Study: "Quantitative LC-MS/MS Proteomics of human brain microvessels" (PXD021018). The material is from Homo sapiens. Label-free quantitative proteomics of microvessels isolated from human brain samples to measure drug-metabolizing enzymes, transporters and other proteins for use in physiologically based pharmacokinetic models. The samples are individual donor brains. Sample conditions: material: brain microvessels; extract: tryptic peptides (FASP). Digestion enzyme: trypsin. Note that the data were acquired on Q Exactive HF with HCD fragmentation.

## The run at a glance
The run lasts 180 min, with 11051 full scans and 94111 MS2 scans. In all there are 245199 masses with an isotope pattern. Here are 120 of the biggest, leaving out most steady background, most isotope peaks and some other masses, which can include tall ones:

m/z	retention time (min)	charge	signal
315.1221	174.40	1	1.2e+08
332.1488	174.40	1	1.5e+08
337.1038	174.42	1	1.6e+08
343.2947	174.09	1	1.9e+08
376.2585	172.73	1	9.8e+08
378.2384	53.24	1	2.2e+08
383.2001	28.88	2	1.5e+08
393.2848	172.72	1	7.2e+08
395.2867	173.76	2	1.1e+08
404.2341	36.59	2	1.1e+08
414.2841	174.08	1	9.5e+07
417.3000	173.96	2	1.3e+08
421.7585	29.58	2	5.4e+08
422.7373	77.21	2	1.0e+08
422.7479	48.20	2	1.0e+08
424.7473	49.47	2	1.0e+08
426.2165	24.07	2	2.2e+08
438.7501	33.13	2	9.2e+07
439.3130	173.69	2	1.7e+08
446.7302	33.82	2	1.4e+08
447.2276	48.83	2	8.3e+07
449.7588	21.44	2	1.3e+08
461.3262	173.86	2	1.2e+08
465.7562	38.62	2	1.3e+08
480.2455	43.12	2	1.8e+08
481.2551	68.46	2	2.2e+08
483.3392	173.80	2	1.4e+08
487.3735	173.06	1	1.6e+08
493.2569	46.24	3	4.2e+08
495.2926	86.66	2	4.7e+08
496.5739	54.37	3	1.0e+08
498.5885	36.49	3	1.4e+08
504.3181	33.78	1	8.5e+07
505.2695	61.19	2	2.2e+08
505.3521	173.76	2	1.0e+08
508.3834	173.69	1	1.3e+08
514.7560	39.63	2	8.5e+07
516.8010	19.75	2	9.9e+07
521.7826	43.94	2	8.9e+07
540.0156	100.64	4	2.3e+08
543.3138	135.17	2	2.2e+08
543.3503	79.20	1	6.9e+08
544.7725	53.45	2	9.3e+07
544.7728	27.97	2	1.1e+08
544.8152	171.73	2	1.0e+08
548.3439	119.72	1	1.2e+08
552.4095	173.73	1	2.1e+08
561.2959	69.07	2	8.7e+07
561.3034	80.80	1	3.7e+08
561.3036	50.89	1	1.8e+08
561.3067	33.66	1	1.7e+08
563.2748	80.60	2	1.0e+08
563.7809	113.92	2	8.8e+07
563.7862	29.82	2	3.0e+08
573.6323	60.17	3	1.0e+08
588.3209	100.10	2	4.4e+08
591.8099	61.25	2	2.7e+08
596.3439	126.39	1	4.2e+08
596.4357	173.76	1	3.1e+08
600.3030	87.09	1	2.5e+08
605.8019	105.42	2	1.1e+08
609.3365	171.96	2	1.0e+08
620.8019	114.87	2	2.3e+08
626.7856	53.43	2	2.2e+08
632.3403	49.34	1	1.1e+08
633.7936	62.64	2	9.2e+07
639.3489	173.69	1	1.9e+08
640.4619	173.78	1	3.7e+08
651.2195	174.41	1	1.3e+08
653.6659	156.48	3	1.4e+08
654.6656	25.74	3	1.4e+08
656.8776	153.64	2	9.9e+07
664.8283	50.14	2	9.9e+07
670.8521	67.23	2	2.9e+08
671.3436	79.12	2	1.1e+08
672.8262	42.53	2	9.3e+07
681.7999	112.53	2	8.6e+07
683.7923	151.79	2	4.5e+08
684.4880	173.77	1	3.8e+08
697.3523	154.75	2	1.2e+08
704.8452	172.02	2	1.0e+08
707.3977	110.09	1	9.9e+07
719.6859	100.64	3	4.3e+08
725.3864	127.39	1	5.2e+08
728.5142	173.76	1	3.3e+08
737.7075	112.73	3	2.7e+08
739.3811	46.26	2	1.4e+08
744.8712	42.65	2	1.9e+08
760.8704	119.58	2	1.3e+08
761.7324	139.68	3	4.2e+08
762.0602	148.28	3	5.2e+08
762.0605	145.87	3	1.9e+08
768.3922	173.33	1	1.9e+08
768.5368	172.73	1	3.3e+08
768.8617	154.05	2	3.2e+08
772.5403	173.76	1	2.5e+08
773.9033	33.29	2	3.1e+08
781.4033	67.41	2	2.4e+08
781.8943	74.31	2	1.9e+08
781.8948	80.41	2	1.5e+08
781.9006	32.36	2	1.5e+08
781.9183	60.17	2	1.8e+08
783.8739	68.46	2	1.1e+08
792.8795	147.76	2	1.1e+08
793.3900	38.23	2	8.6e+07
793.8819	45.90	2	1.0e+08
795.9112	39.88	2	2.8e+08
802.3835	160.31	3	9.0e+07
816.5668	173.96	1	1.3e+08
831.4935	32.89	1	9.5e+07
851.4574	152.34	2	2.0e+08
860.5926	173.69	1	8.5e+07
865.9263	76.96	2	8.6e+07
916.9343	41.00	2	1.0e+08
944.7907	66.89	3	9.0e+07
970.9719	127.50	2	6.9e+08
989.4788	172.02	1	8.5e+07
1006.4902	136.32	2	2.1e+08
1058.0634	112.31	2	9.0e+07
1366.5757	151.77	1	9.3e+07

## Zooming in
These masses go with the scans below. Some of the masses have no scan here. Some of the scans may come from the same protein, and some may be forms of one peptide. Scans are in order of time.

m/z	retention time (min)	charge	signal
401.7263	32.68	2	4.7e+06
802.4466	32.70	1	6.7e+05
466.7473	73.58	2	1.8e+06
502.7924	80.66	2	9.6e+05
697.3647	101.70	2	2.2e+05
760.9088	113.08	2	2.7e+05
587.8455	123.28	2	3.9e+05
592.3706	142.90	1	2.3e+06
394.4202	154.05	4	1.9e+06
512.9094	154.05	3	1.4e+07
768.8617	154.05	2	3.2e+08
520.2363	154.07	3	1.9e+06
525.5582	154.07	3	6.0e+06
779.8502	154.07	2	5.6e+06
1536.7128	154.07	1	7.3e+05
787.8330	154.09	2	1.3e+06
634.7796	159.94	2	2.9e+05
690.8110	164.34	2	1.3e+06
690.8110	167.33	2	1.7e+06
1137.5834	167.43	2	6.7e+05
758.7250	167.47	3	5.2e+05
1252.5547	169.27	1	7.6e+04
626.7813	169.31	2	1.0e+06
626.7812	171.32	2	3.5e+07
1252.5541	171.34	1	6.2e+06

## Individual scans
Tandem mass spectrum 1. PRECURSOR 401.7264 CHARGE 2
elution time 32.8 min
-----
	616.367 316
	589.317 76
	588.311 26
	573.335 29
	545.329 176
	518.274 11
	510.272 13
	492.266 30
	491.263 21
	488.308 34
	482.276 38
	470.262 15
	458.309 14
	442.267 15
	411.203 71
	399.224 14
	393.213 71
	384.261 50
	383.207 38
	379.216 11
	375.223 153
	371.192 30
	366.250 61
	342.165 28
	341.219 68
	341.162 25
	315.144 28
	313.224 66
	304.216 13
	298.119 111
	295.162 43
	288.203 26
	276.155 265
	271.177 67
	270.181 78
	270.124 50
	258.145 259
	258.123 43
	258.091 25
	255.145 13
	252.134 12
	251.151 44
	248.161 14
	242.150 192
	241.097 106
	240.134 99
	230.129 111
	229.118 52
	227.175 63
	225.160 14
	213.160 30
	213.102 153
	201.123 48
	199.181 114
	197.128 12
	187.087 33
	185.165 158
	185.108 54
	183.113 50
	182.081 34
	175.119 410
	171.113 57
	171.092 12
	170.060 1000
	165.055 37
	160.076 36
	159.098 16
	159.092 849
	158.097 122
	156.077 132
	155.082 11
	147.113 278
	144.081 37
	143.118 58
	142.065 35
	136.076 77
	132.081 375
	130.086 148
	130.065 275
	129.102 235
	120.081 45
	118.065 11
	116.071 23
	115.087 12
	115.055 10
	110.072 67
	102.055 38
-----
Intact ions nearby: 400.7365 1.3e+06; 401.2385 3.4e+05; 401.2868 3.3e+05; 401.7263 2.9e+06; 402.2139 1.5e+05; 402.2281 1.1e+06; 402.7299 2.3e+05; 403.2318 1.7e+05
Labelled peaks:
159.092  imm. W
616.367  y6
147.113  y1
276.155  y2
258.145  y2-H2O
129.102  y1-H2O
242.150  int(AGL)
545.329  y5
375.223  y3
130.086  y1-NH3
230.129  a2
270.181  int(GLV)
393.213  precursor-NH3++
341.219  int(AGLV)
258.123  b2
102.055  imm. E
488.308  y4
315.144  b3
399.224  int(GLVE)
Candidate: WAGLVEK 0.99

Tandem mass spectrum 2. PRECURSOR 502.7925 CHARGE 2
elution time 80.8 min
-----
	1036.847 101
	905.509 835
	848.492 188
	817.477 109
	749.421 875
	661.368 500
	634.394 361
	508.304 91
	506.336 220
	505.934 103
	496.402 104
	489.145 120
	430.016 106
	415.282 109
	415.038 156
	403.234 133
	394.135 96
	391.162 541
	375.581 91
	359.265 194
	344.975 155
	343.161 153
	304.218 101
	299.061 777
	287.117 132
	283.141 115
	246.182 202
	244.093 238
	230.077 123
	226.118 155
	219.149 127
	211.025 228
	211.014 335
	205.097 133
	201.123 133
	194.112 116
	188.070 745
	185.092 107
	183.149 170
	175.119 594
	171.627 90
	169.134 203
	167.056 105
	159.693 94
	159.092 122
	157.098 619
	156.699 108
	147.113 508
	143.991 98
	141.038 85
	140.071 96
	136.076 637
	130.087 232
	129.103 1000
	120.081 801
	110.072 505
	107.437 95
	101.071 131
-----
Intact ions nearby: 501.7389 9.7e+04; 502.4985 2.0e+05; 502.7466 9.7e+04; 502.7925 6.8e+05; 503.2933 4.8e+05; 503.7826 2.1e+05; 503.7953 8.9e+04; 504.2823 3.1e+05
Labelled peaks:
129.103  a2
749.421  y6
905.509  y8
120.081  imm. F
157.098  b2
391.162  int(DQF)
147.113  y1
634.394  y5
130.087  y1-NH3
506.336  y4
246.182  y2
359.265  y3
848.492  y7
343.161  int(VDQ)
101.071  imm. Q
Candidate: VGVDQFLVK 0.99

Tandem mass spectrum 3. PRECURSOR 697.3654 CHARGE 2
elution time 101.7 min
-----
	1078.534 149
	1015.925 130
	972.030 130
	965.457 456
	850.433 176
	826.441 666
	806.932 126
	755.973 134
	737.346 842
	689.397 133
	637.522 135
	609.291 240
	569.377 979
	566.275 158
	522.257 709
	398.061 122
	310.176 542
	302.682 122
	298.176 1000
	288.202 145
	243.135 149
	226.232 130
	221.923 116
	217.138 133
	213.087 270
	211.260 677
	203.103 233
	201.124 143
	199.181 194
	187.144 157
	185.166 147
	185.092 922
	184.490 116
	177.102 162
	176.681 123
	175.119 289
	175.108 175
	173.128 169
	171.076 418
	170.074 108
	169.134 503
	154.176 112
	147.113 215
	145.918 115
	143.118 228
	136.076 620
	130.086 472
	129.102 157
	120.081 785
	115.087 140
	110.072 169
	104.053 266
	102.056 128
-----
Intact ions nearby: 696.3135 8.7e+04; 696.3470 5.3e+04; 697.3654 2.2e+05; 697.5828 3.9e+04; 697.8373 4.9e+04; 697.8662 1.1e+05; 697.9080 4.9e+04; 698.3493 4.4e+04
Labelled peaks:
298.176  b3-H2O
185.092  b2-H2O
737.346  y7
522.257  y4
136.076  imm. Y
310.176  y2
130.086  y1-NH3
965.457  y9
213.087  int(PD)
609.291  y5
203.103  b2
147.113  y1
850.433  y8
175.108  a2
129.102  y1-H2O
1078.534  y10
Candidate: TTLLDLGASPDYK 0.99

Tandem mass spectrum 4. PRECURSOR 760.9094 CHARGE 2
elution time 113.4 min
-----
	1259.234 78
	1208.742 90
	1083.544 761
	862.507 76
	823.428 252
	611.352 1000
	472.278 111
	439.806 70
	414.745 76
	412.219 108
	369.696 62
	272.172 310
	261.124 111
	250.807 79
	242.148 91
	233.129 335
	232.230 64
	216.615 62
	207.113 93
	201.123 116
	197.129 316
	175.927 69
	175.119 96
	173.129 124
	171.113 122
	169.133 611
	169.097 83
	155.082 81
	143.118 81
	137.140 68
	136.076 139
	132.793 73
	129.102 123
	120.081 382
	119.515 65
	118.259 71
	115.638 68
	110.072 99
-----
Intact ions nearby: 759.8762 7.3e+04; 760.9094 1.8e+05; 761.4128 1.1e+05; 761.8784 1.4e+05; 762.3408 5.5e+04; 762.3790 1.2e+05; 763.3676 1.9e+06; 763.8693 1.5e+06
Labelled peaks:
611.352  y5
1083.544  y9
169.133  int(PV-CO)
233.129  int(PY-CO)
197.129  int(PV)
272.172  y2
823.428  y7
136.076  imm. Y
171.113  b2
261.124  int(PY)
412.219  y7++
175.119  y1
242.148  b3
169.097  int(AP)
143.118  a2
Candidate: LGAPVPYPDPLEPR 0.99

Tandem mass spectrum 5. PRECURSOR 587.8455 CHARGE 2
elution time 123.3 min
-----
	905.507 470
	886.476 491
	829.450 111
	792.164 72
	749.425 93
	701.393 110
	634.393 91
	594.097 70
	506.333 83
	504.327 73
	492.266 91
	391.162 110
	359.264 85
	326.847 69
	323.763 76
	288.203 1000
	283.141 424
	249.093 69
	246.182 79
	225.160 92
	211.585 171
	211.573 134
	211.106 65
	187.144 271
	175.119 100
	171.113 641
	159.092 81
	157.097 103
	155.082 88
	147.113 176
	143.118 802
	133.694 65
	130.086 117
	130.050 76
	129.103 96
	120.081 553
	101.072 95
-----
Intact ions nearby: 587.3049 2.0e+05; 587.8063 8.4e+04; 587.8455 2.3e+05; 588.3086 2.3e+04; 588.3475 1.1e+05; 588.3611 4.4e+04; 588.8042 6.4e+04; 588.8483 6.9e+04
Compared with scan 2, this peptide measures about 170.11 Da heavier. Recurring here: scan 2's y1, y2, y3, y4, y5, y6 and y8.
Labelled peaks:
143.118  a2
171.113  b2
120.081  imm. F
905.507  y8
147.113  y1
130.086  y1-NH3
391.162  int(DQF)
157.097  int(VG)
129.103  y1-H2O
101.072  imm. Q
749.425  y6
634.393  y5
359.264  y3
506.333  y4
246.182  y2
Candidate: GLVGVDQFLVK 0.99

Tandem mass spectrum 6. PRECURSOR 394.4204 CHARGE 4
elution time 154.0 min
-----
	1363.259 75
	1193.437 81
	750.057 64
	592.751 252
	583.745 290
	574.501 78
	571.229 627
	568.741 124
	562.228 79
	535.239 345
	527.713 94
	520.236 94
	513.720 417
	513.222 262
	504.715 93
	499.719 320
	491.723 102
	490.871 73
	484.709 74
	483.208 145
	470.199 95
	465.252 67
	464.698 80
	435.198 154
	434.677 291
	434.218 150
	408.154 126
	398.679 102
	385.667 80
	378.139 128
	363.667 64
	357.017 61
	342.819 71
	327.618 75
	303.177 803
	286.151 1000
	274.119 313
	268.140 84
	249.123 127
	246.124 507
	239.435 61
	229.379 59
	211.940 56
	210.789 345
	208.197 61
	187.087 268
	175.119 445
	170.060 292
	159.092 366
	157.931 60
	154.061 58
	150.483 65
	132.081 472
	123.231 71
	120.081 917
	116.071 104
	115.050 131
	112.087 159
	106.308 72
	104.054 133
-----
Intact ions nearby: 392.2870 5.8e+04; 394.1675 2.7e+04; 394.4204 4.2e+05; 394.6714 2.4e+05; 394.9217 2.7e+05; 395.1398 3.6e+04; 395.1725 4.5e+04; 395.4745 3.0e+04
Labelled peaks:
286.151  y2-NH3
120.081  imm. F
303.177  y2
246.124  a2
175.119  y1
159.092  imm. W
274.119  b2
513.222  y8++
112.087  imm. R-NH3
434.218  y3
104.054  imm. M
408.154  y6++
568.741  y9-H2O++
504.715  y8-NH3++
464.698  y7++
Candidate: SWFEPLVEDMQR with a calcium ion in place of two protons (+37.947 Da) (unlocalised) 0.90

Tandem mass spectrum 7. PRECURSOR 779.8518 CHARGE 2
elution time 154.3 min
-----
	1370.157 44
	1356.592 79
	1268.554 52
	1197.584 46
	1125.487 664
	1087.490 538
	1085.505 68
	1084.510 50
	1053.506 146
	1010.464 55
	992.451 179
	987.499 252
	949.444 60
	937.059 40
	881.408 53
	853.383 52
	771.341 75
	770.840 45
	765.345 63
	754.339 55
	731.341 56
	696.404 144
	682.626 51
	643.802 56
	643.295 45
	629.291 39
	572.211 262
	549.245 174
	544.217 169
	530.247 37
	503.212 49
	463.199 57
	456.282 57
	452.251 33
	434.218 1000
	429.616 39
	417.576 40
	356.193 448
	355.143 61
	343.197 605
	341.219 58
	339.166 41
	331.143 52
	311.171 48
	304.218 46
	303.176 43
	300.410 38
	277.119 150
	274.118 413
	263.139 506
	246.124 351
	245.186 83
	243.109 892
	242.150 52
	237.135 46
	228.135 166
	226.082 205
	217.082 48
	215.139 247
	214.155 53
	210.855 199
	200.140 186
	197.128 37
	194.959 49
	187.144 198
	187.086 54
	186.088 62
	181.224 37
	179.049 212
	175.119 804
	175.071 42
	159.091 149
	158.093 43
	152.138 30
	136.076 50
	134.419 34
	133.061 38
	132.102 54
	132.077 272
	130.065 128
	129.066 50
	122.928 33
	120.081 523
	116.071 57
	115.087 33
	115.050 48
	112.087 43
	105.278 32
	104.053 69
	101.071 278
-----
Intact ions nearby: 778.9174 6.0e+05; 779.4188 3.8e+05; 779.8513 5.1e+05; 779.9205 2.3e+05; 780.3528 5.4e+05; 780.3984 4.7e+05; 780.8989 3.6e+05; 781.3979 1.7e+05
Relative to scan 6, the neutral mass is about 15.96 Da lighter. Shared peaks include scan 6's b2, y1, y2 and y3.
Labelled peaks:
434.218  y3
175.119  y1
1125.487  b9
120.081  imm. F
274.118  b2
246.124  a2
101.071  imm. Q
572.211  b4
987.499  y8
992.451  b8-H2O
549.245  y4
544.217  a4
159.091  imm. W
771.341  precursor-NH3++
104.053  imm. M
643.802  y10++ M+1
1010.464  b8
881.408  b7
1268.554  y10-NH3
770.840  precursor-H2O++
643.295  y10++
158.093  y1-NH3
112.087  imm. R-NH3
303.176  y2
Candidate: SWFEPLVEDMQR and a sodium ion in place of a proton (+21.982 Da), position not fixed by the fragments 0.90

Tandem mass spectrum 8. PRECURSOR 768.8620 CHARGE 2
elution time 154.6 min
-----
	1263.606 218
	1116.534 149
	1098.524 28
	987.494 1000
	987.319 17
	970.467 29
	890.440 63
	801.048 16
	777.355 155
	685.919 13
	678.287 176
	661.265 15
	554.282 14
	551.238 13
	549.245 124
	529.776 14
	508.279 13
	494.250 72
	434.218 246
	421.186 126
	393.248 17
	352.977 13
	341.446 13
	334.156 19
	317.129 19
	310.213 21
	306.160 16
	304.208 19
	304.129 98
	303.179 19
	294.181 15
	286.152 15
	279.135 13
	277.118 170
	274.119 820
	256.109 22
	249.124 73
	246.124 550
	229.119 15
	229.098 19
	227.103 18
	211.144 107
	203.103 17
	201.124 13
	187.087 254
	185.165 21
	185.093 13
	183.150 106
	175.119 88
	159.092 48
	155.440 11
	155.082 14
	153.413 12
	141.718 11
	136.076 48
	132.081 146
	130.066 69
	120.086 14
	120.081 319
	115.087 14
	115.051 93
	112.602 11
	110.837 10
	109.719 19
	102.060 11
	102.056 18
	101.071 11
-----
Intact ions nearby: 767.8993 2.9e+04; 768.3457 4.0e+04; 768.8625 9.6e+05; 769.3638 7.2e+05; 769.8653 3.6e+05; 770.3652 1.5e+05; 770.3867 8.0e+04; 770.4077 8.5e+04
Compared with scan 7, this peptide measures about 21.98 Da lighter. The peaks in common include that scan's b2, y1, y2, y3, y4 and y8.
Labelled peaks:
987.494  y8
274.119  b2
246.124  a2
120.081  imm. F
434.218  y3
1263.606  y10
678.287  y5
277.118  int(FE)
777.355  y6
1116.534  y9
421.186  b3
549.245  y4
211.144  int(PL)
183.150  int(PL-CO)
175.119  y1
249.124  int(FE-CO)
494.250  y8++
890.440  y7
159.092  imm. W
970.467  b8-H2O
1098.524  y9-H2O
256.109  b2-H2O
310.213  int(PLV)
334.156  int(WF)
303.179  y2
102.056  imm. E
227.103  int(EP)
306.160  int(WF-CO)
661.265  y5-NH3
229.119  int(VE)
286.152  y2-NH3
554.282  int(PLVED)
201.124  int(VE-CO)
101.071  imm. Q
Candidate: SWFEPLVEDMQR 0.99

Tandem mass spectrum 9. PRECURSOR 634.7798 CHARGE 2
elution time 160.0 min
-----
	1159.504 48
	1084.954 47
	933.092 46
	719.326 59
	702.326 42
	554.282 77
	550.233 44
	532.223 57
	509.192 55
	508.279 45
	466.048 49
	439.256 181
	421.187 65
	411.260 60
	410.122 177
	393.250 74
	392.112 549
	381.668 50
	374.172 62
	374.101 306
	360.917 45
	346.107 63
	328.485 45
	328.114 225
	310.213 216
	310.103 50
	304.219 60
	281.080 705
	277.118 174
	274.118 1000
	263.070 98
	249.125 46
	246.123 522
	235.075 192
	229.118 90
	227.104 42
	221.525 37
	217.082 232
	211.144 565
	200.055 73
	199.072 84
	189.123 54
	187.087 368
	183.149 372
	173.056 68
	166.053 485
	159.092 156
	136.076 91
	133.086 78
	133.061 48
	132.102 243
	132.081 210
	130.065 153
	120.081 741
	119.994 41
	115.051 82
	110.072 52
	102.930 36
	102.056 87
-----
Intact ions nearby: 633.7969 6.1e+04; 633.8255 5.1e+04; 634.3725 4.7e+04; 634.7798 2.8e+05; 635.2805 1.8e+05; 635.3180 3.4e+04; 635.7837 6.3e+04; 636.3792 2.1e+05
Compared with scan 8, this peptide measures about 268.16 Da lighter. The peaks in common include that scan's b2 and b3. Moved by the same mass: scan 8's y3 to 166.053 (y1 here), y4 to 281.080 (y2 here), y5 to 410.122 (y3 here), y6 to 509.192 (y4 here), y8 to 719.326 (y6 here).
Labelled peaks:
274.118  b2
120.081  imm. F
281.080  y2
211.144  int(PL)
392.112  y3-H2O
246.123  a2
166.053  y1
183.149  int(PL-CO)
217.082  y2-CH4SO
310.213  int(PLV)
439.256  int(EPLV)
410.122  y3
277.118  int(FE)
159.092  imm. W
263.070  y2-H2O
229.118  int(VE)
102.056  imm. E
554.282  int(PLVED)
421.187  b3
374.172  int(FEP)
719.326  y6
532.223  b4-H2O
509.192  y4
249.125  int(FE-CO)
550.233  b4
227.104  int(EP)
Candidate: SWFEPLVEDM(ox) 0.99

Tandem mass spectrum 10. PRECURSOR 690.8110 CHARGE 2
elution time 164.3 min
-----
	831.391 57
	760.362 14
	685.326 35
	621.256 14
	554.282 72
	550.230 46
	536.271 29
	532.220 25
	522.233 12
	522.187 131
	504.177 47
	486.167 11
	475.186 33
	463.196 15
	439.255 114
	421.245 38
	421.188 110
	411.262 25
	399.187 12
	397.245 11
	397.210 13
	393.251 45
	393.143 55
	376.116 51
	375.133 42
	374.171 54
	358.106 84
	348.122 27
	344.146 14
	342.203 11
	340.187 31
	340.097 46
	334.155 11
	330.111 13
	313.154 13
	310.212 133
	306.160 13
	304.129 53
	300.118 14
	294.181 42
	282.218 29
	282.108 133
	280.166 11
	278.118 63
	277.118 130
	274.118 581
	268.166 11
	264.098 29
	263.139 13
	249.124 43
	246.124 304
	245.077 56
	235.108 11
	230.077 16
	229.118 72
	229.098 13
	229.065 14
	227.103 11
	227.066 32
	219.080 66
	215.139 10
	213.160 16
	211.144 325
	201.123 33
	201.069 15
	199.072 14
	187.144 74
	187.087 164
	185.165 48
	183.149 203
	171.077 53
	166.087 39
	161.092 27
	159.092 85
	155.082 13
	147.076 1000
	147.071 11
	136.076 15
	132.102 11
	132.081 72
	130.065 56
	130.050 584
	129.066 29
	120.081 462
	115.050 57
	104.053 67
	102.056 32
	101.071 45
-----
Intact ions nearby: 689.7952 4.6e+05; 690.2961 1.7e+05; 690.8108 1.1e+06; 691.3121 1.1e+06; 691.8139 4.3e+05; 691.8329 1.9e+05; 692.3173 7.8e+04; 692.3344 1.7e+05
Against scan 8, this peptide measures about 156.10 Da lighter. The peaks in common include that scan's b2 and b3. Moved by the same mass: that scan's y2 to 147.076 (y1 here), y3 to 278.118 (y2 here), y4 to 393.143 (y3 here), y5 to 522.187 (y4 here), y6 to 621.256 (y5 here).
Labelled peaks:
147.076  y1
130.050  y1-NH3
274.118  b2
120.081  imm. F
211.144  int(PL)
246.124  a2
183.149  int(PL-CO)
310.212  int(PLV)
522.187  y4
277.118  int(FE)
439.255  int(EPLV)
421.188  b3
159.092  imm. W
229.118  int(VE)
554.282  int(PLVED)
104.053  imm. M
278.118  y2
831.391  y7
245.077  int(ED)
393.143  y3
374.171  int(FEP)
376.116  y3-NH3
185.165  int(LV-CO)
504.177  y4-H2O
550.230  b4
101.071  imm. Q
249.124  int(FE-CO)
375.133  y3-H2O
685.326  int(PLVEDM)
475.186  int(VEDM)
201.123  int(VE-CO)
102.056  imm. E
227.066  int(ED-H2O)
340.187  int(EPL)
129.066  y1-H2O
532.220  b4-H2O
213.160  int(LV)
463.196  int(WFE)
621.256  y5
760.362  b6
344.146  int(VED)
306.160  int(WF-CO)
522.233  a4
227.103  int(EP)
342.203  int(LVE)
334.155  int(WF)
Candidate: SWFEPLVEDMQ 0.99

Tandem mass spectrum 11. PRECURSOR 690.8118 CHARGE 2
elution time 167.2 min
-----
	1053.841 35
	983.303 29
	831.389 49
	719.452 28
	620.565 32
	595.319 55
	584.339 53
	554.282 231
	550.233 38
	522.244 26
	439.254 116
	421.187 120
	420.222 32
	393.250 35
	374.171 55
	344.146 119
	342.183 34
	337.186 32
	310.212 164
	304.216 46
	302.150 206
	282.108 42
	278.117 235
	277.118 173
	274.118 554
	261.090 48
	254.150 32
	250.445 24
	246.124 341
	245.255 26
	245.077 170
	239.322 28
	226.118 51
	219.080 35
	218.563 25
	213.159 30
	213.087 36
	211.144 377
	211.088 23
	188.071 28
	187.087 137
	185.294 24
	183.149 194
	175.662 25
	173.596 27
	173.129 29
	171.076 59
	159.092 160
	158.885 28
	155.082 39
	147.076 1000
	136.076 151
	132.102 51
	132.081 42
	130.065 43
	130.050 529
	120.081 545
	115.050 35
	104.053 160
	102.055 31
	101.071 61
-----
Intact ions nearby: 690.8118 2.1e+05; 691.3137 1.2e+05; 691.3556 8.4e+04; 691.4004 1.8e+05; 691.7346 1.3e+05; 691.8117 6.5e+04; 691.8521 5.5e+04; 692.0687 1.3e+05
The same precursor as scan 10, but 3 min later. Shared peaks include scan 10's b2, b3, b4, y1, y2 and y7.
Labelled peaks:
147.076  y1
274.118  b2
120.081  imm. F
130.050  y1-NH3
211.144  int(PL)
246.124  a2
278.117  y2
554.282  int(PLVED)
183.149  int(PL-CO)
277.118  int(FE)
245.077  int(ED)
310.212  int(PLV)
159.092  imm. W
104.053  imm. M
421.187  b3
344.146  int(VED)
439.254  int(EPLV)
101.071  imm. Q
374.171  int(FEP)
831.389  y7
261.090  y2-NH3
550.233  b4
102.055  imm. E
213.159  int(LV)
Candidate: SWFEPLVEDMQ 0.98

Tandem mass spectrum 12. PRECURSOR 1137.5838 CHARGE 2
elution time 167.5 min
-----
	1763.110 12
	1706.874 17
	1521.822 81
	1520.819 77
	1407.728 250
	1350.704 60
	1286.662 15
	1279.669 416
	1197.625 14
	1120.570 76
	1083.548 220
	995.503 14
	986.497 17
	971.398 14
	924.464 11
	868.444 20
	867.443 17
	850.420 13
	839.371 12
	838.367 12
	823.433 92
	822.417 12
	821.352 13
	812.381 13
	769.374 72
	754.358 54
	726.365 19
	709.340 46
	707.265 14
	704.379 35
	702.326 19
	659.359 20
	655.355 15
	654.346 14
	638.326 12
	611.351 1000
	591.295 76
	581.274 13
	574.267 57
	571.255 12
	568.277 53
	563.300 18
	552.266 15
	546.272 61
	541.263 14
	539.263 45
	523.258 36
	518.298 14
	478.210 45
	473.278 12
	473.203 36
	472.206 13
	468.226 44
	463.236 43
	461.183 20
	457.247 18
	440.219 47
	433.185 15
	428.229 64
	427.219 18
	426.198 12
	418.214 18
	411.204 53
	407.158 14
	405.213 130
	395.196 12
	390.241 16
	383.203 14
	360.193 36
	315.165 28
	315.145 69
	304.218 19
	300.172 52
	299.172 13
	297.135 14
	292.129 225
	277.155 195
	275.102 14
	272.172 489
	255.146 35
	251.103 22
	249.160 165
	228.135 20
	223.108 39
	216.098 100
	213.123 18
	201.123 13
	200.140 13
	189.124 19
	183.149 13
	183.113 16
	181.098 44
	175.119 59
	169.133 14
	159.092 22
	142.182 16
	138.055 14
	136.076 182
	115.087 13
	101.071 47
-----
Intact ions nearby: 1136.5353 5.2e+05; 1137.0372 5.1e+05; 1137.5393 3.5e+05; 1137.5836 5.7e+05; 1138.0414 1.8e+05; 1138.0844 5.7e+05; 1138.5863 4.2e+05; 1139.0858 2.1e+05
Compared with scan 4, the neutral mass is about 753.35 Da heavier. Recurring here: scan 4's y1, y2, y5, y7 and y9. Moved by the same mass: that scan's b2 to 924.464 (b7 here), b3 to 995.503 (b8 here).
Labelled peaks:
611.351  y5
272.172  y2
1279.669  y11
1407.728  y13
292.129  int(YQ)
1083.548  y9
277.155  b2
136.076  imm. Y
249.160  a2
405.213  int(LYQ)
823.433  y7
1521.822  y14 M+1
1520.819  y14
591.295  int(LYQW)
315.145  int(QW)
428.229  int(QWL)
1350.704  y12
175.119  y1
754.358  b5
568.277  b4
300.172  int(WL)
101.071  imm. Q
440.219  b3
478.210  int(YQW)
473.203  int(PYPD)
360.193  int(VPY)
255.146  y2-NH3
159.092  imm. W
726.365  a5
457.247  int(PVPY)
986.497  y8
867.443  b6
552.266  int(PDPLE)
383.203  y3-H2O
995.503  b8
850.420  b6-NH3
924.464  b7
Candidate: YLYQWLGAPVPYPDPLEPR 0.99

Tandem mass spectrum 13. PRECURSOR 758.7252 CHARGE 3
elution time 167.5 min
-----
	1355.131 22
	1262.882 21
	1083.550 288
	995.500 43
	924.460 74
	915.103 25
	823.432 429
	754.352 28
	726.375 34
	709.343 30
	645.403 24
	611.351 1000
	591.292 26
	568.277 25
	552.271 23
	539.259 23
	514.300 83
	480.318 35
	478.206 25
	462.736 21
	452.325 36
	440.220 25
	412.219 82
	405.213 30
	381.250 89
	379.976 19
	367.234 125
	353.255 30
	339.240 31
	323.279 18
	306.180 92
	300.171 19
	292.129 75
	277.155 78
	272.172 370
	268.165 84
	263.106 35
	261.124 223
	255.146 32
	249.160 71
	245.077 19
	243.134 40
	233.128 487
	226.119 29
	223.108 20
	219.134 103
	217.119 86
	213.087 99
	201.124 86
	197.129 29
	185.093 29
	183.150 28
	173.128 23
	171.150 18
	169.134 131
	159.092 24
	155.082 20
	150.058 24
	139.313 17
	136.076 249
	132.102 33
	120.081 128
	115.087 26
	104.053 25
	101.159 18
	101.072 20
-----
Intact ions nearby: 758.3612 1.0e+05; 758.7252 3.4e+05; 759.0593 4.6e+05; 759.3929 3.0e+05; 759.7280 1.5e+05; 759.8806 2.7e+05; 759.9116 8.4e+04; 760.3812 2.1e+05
The same neutral mass as scan 12, at another charge and at about the same time. Recurring here: scan 12's b4, b5, b7, b8, y2, y5, y7 and y9.
Labelled peaks:
611.351  y5
233.128  int(PY-CO)
823.432  y7
272.172  y2
1083.550  y9
136.076  imm. Y
261.124  int(PY)
169.134  int(PV-CO)
213.087  int(PD)
306.180  y5++
268.165  int(APV)
514.300  y4
412.219  y7++
277.155  b2
292.129  int(YQ)
924.460  b7
249.160  a2
995.500  b8
243.134  int(LE)
726.375  y6
255.146  y2-NH3
405.213  int(LYQ)
226.119  int(GAP)
185.093  int(PD-CO)
197.129  int(PV)
754.352  b5
591.292  int(LYQW)
568.277  b4
478.206  int(YQW)
440.220  b3
159.092  imm. W
552.271  int(PDPLE)
101.072  imm. Q
300.171  int(WL)
Candidate: YLYQWLGAPVPYPDPLEPR 0.99

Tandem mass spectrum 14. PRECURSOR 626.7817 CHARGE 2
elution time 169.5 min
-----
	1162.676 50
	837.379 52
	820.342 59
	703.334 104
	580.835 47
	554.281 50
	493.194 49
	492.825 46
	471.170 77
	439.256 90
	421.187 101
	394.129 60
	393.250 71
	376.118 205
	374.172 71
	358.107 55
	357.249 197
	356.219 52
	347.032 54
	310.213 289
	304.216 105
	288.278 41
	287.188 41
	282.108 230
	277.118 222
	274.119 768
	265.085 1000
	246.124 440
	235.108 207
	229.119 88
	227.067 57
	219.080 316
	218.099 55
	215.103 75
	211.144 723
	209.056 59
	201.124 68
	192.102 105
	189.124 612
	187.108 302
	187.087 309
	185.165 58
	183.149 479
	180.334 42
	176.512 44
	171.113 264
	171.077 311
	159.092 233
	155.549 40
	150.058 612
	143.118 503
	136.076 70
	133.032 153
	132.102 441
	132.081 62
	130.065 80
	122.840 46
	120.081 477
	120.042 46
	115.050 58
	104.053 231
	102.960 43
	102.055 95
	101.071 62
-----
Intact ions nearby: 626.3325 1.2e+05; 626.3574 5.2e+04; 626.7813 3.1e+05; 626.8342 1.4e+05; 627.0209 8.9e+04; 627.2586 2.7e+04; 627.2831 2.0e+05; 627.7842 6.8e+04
Relative to scan 9, this peptide measures about 16.00 Da lighter. Shared peaks include that scan's b2 and b3. Shifted by that mass: scan 9's y1 to 150.058, y2 to 265.085, y3 to 394.129, y4 to 493.194, y6 to 703.334.
Labelled peaks:
265.085  y2
274.119  b2
150.058  y1
120.081  imm. F
246.124  a2
310.213  int(PLV)
159.092  imm. W
104.053  imm. M
376.118  y3-H2O
703.334  y6
421.187  b3
102.055  imm. E
439.256  int(EPLV)
374.172  int(FEP)
394.129  y3
554.281  int(PLVED)
493.194  y4
Candidate: SWFEPLVEDM 0.99

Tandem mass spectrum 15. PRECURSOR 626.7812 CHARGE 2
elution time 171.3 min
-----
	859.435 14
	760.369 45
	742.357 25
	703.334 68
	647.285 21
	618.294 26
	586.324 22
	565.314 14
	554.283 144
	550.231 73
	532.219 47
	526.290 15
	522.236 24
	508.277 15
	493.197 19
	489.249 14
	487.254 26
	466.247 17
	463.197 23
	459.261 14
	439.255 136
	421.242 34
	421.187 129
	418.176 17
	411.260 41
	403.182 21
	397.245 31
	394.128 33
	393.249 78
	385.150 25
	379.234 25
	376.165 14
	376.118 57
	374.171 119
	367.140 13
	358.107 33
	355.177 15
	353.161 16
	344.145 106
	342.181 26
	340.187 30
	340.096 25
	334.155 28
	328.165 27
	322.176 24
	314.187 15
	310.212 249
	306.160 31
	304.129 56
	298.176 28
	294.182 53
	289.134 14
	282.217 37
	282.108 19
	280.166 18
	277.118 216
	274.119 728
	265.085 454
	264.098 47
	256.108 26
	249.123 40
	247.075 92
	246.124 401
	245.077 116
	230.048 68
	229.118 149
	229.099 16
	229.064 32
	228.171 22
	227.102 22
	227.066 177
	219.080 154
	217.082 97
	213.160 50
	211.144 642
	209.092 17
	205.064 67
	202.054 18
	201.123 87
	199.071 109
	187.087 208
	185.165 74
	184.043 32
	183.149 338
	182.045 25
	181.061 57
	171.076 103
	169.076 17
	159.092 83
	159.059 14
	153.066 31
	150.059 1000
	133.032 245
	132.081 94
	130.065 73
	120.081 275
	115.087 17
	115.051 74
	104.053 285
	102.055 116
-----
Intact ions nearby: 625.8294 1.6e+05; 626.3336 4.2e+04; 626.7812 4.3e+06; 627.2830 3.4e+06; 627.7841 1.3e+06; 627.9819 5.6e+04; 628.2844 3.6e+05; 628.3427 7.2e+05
The same precursor as scan 14, but 2 min later. Shared peaks include scan 14's b2, b3, y1, y2, y3, y4 and y6.
Labelled peaks:
150.059  y1
274.119  b2
211.144  int(PL)
265.085  y2
246.124  a2
183.149  int(PL-CO)
104.053  imm. M
120.081  imm. F
310.212  int(PLV)
277.118  int(FE)
227.066  int(ED-H2O)
229.118  int(VE)
554.283  int(PLVED)
439.255  int(EPLV)
421.187  b3
374.171  int(FEP)
102.055  imm. E
245.077  int(ED)
344.145  int(VED)
217.082  int(ED-CO)
247.075  y2-H2O
201.123  int(VE-CO)
159.092  imm. W
185.165  int(LV-CO)
550.231  b4
703.334  y6
376.118  y3-H2O
213.160  int(LV)
532.219  b4-H2O
760.369  b6
249.123  int(FE-CO)
394.128  y3
306.160  int(WF-CO)
340.187  int(EPL)
334.155  int(WF)
256.108  b2-H2O
487.254  int(FEPL)
742.357  b6-H2O
522.236  a4
322.176  int(EPL-H2O)
463.197  int(WFE)
227.102  int(EP)
647.285  b5
493.197  y4
209.092  int(EP-H2O)
859.435  b7
Candidate: SWFEPLVEDM 0.99

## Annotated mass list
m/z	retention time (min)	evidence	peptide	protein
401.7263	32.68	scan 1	WAGLVEK	APOE
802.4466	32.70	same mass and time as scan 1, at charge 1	WAGLVEK	APOE
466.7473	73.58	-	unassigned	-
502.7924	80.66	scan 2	VGVDQFLVK	EEF2
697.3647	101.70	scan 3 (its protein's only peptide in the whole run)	TTLLDLGASPDYK	SHANK3 (rests on one peptide)
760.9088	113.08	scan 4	LGAPVPYPDPLEPR	BGLAP
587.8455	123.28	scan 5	GLVGVDQFLVK	EEF2
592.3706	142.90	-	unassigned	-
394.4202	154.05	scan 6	SWFEPLVEDMQR, carrying a calcium ion in place of two protons (+37.947 Da) at an undetermined site	APOE
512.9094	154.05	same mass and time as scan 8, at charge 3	SWFEPLVEDMQR	APOE
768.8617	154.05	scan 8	SWFEPLVEDMQR	APOE
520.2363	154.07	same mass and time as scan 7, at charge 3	SWFEPLVEDMQR with a sodium ion in place of a proton (+21.982 Da) (unlocalised)	APOE
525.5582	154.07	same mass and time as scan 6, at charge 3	SWFEPLVEDMQR plus a calcium ion in place of two protons (+37.947 Da), site not determined	APOE
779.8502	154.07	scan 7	SWFEPLVEDMQR with a sodium ion in place of a proton (+21.982 Da) (unlocalised)	APOE
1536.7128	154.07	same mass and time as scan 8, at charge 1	SWFEPLVEDMQR	APOE
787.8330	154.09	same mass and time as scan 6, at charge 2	SWFEPLVEDMQR and a calcium ion in place of two protons (+37.947 Da), position not fixed by the fragments	APOE
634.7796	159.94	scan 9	SWFEPLVEDM(ox)	APOE
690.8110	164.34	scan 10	SWFEPLVEDMQ	APOE
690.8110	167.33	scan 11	SWFEPLVEDMQ	APOE
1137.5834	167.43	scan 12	YLYQWLGAPVPYPDPLEPR	BGLAP
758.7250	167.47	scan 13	YLYQWLGAPVPYPDPLEPR	BGLAP
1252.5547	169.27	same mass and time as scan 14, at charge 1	SWFEPLVEDM	APOE
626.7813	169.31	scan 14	SWFEPLVEDM	APOE
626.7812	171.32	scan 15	SWFEPLVEDM	APOE
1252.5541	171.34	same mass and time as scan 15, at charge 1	SWFEPLVEDM	APOE

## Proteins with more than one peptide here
- Scans 1, 6, 7, 8, 9, 10, 11, 14 and 15: 4 peptides of Apolipoprotein E (APOE, P02649). These scans cover residues 281-292 and 294-300 of its 317 residues.
- Scans 2 and 5: 2 peptides of Elongation factor 2 (EEF2, P13639). These scans cover residues 471-481 of its 858 residues.
- Scans 4, 12 and 13: 2 peptides of Osteocalcin (BGLAP, P02818). These scans cover residues 52-70 of its 100 residues.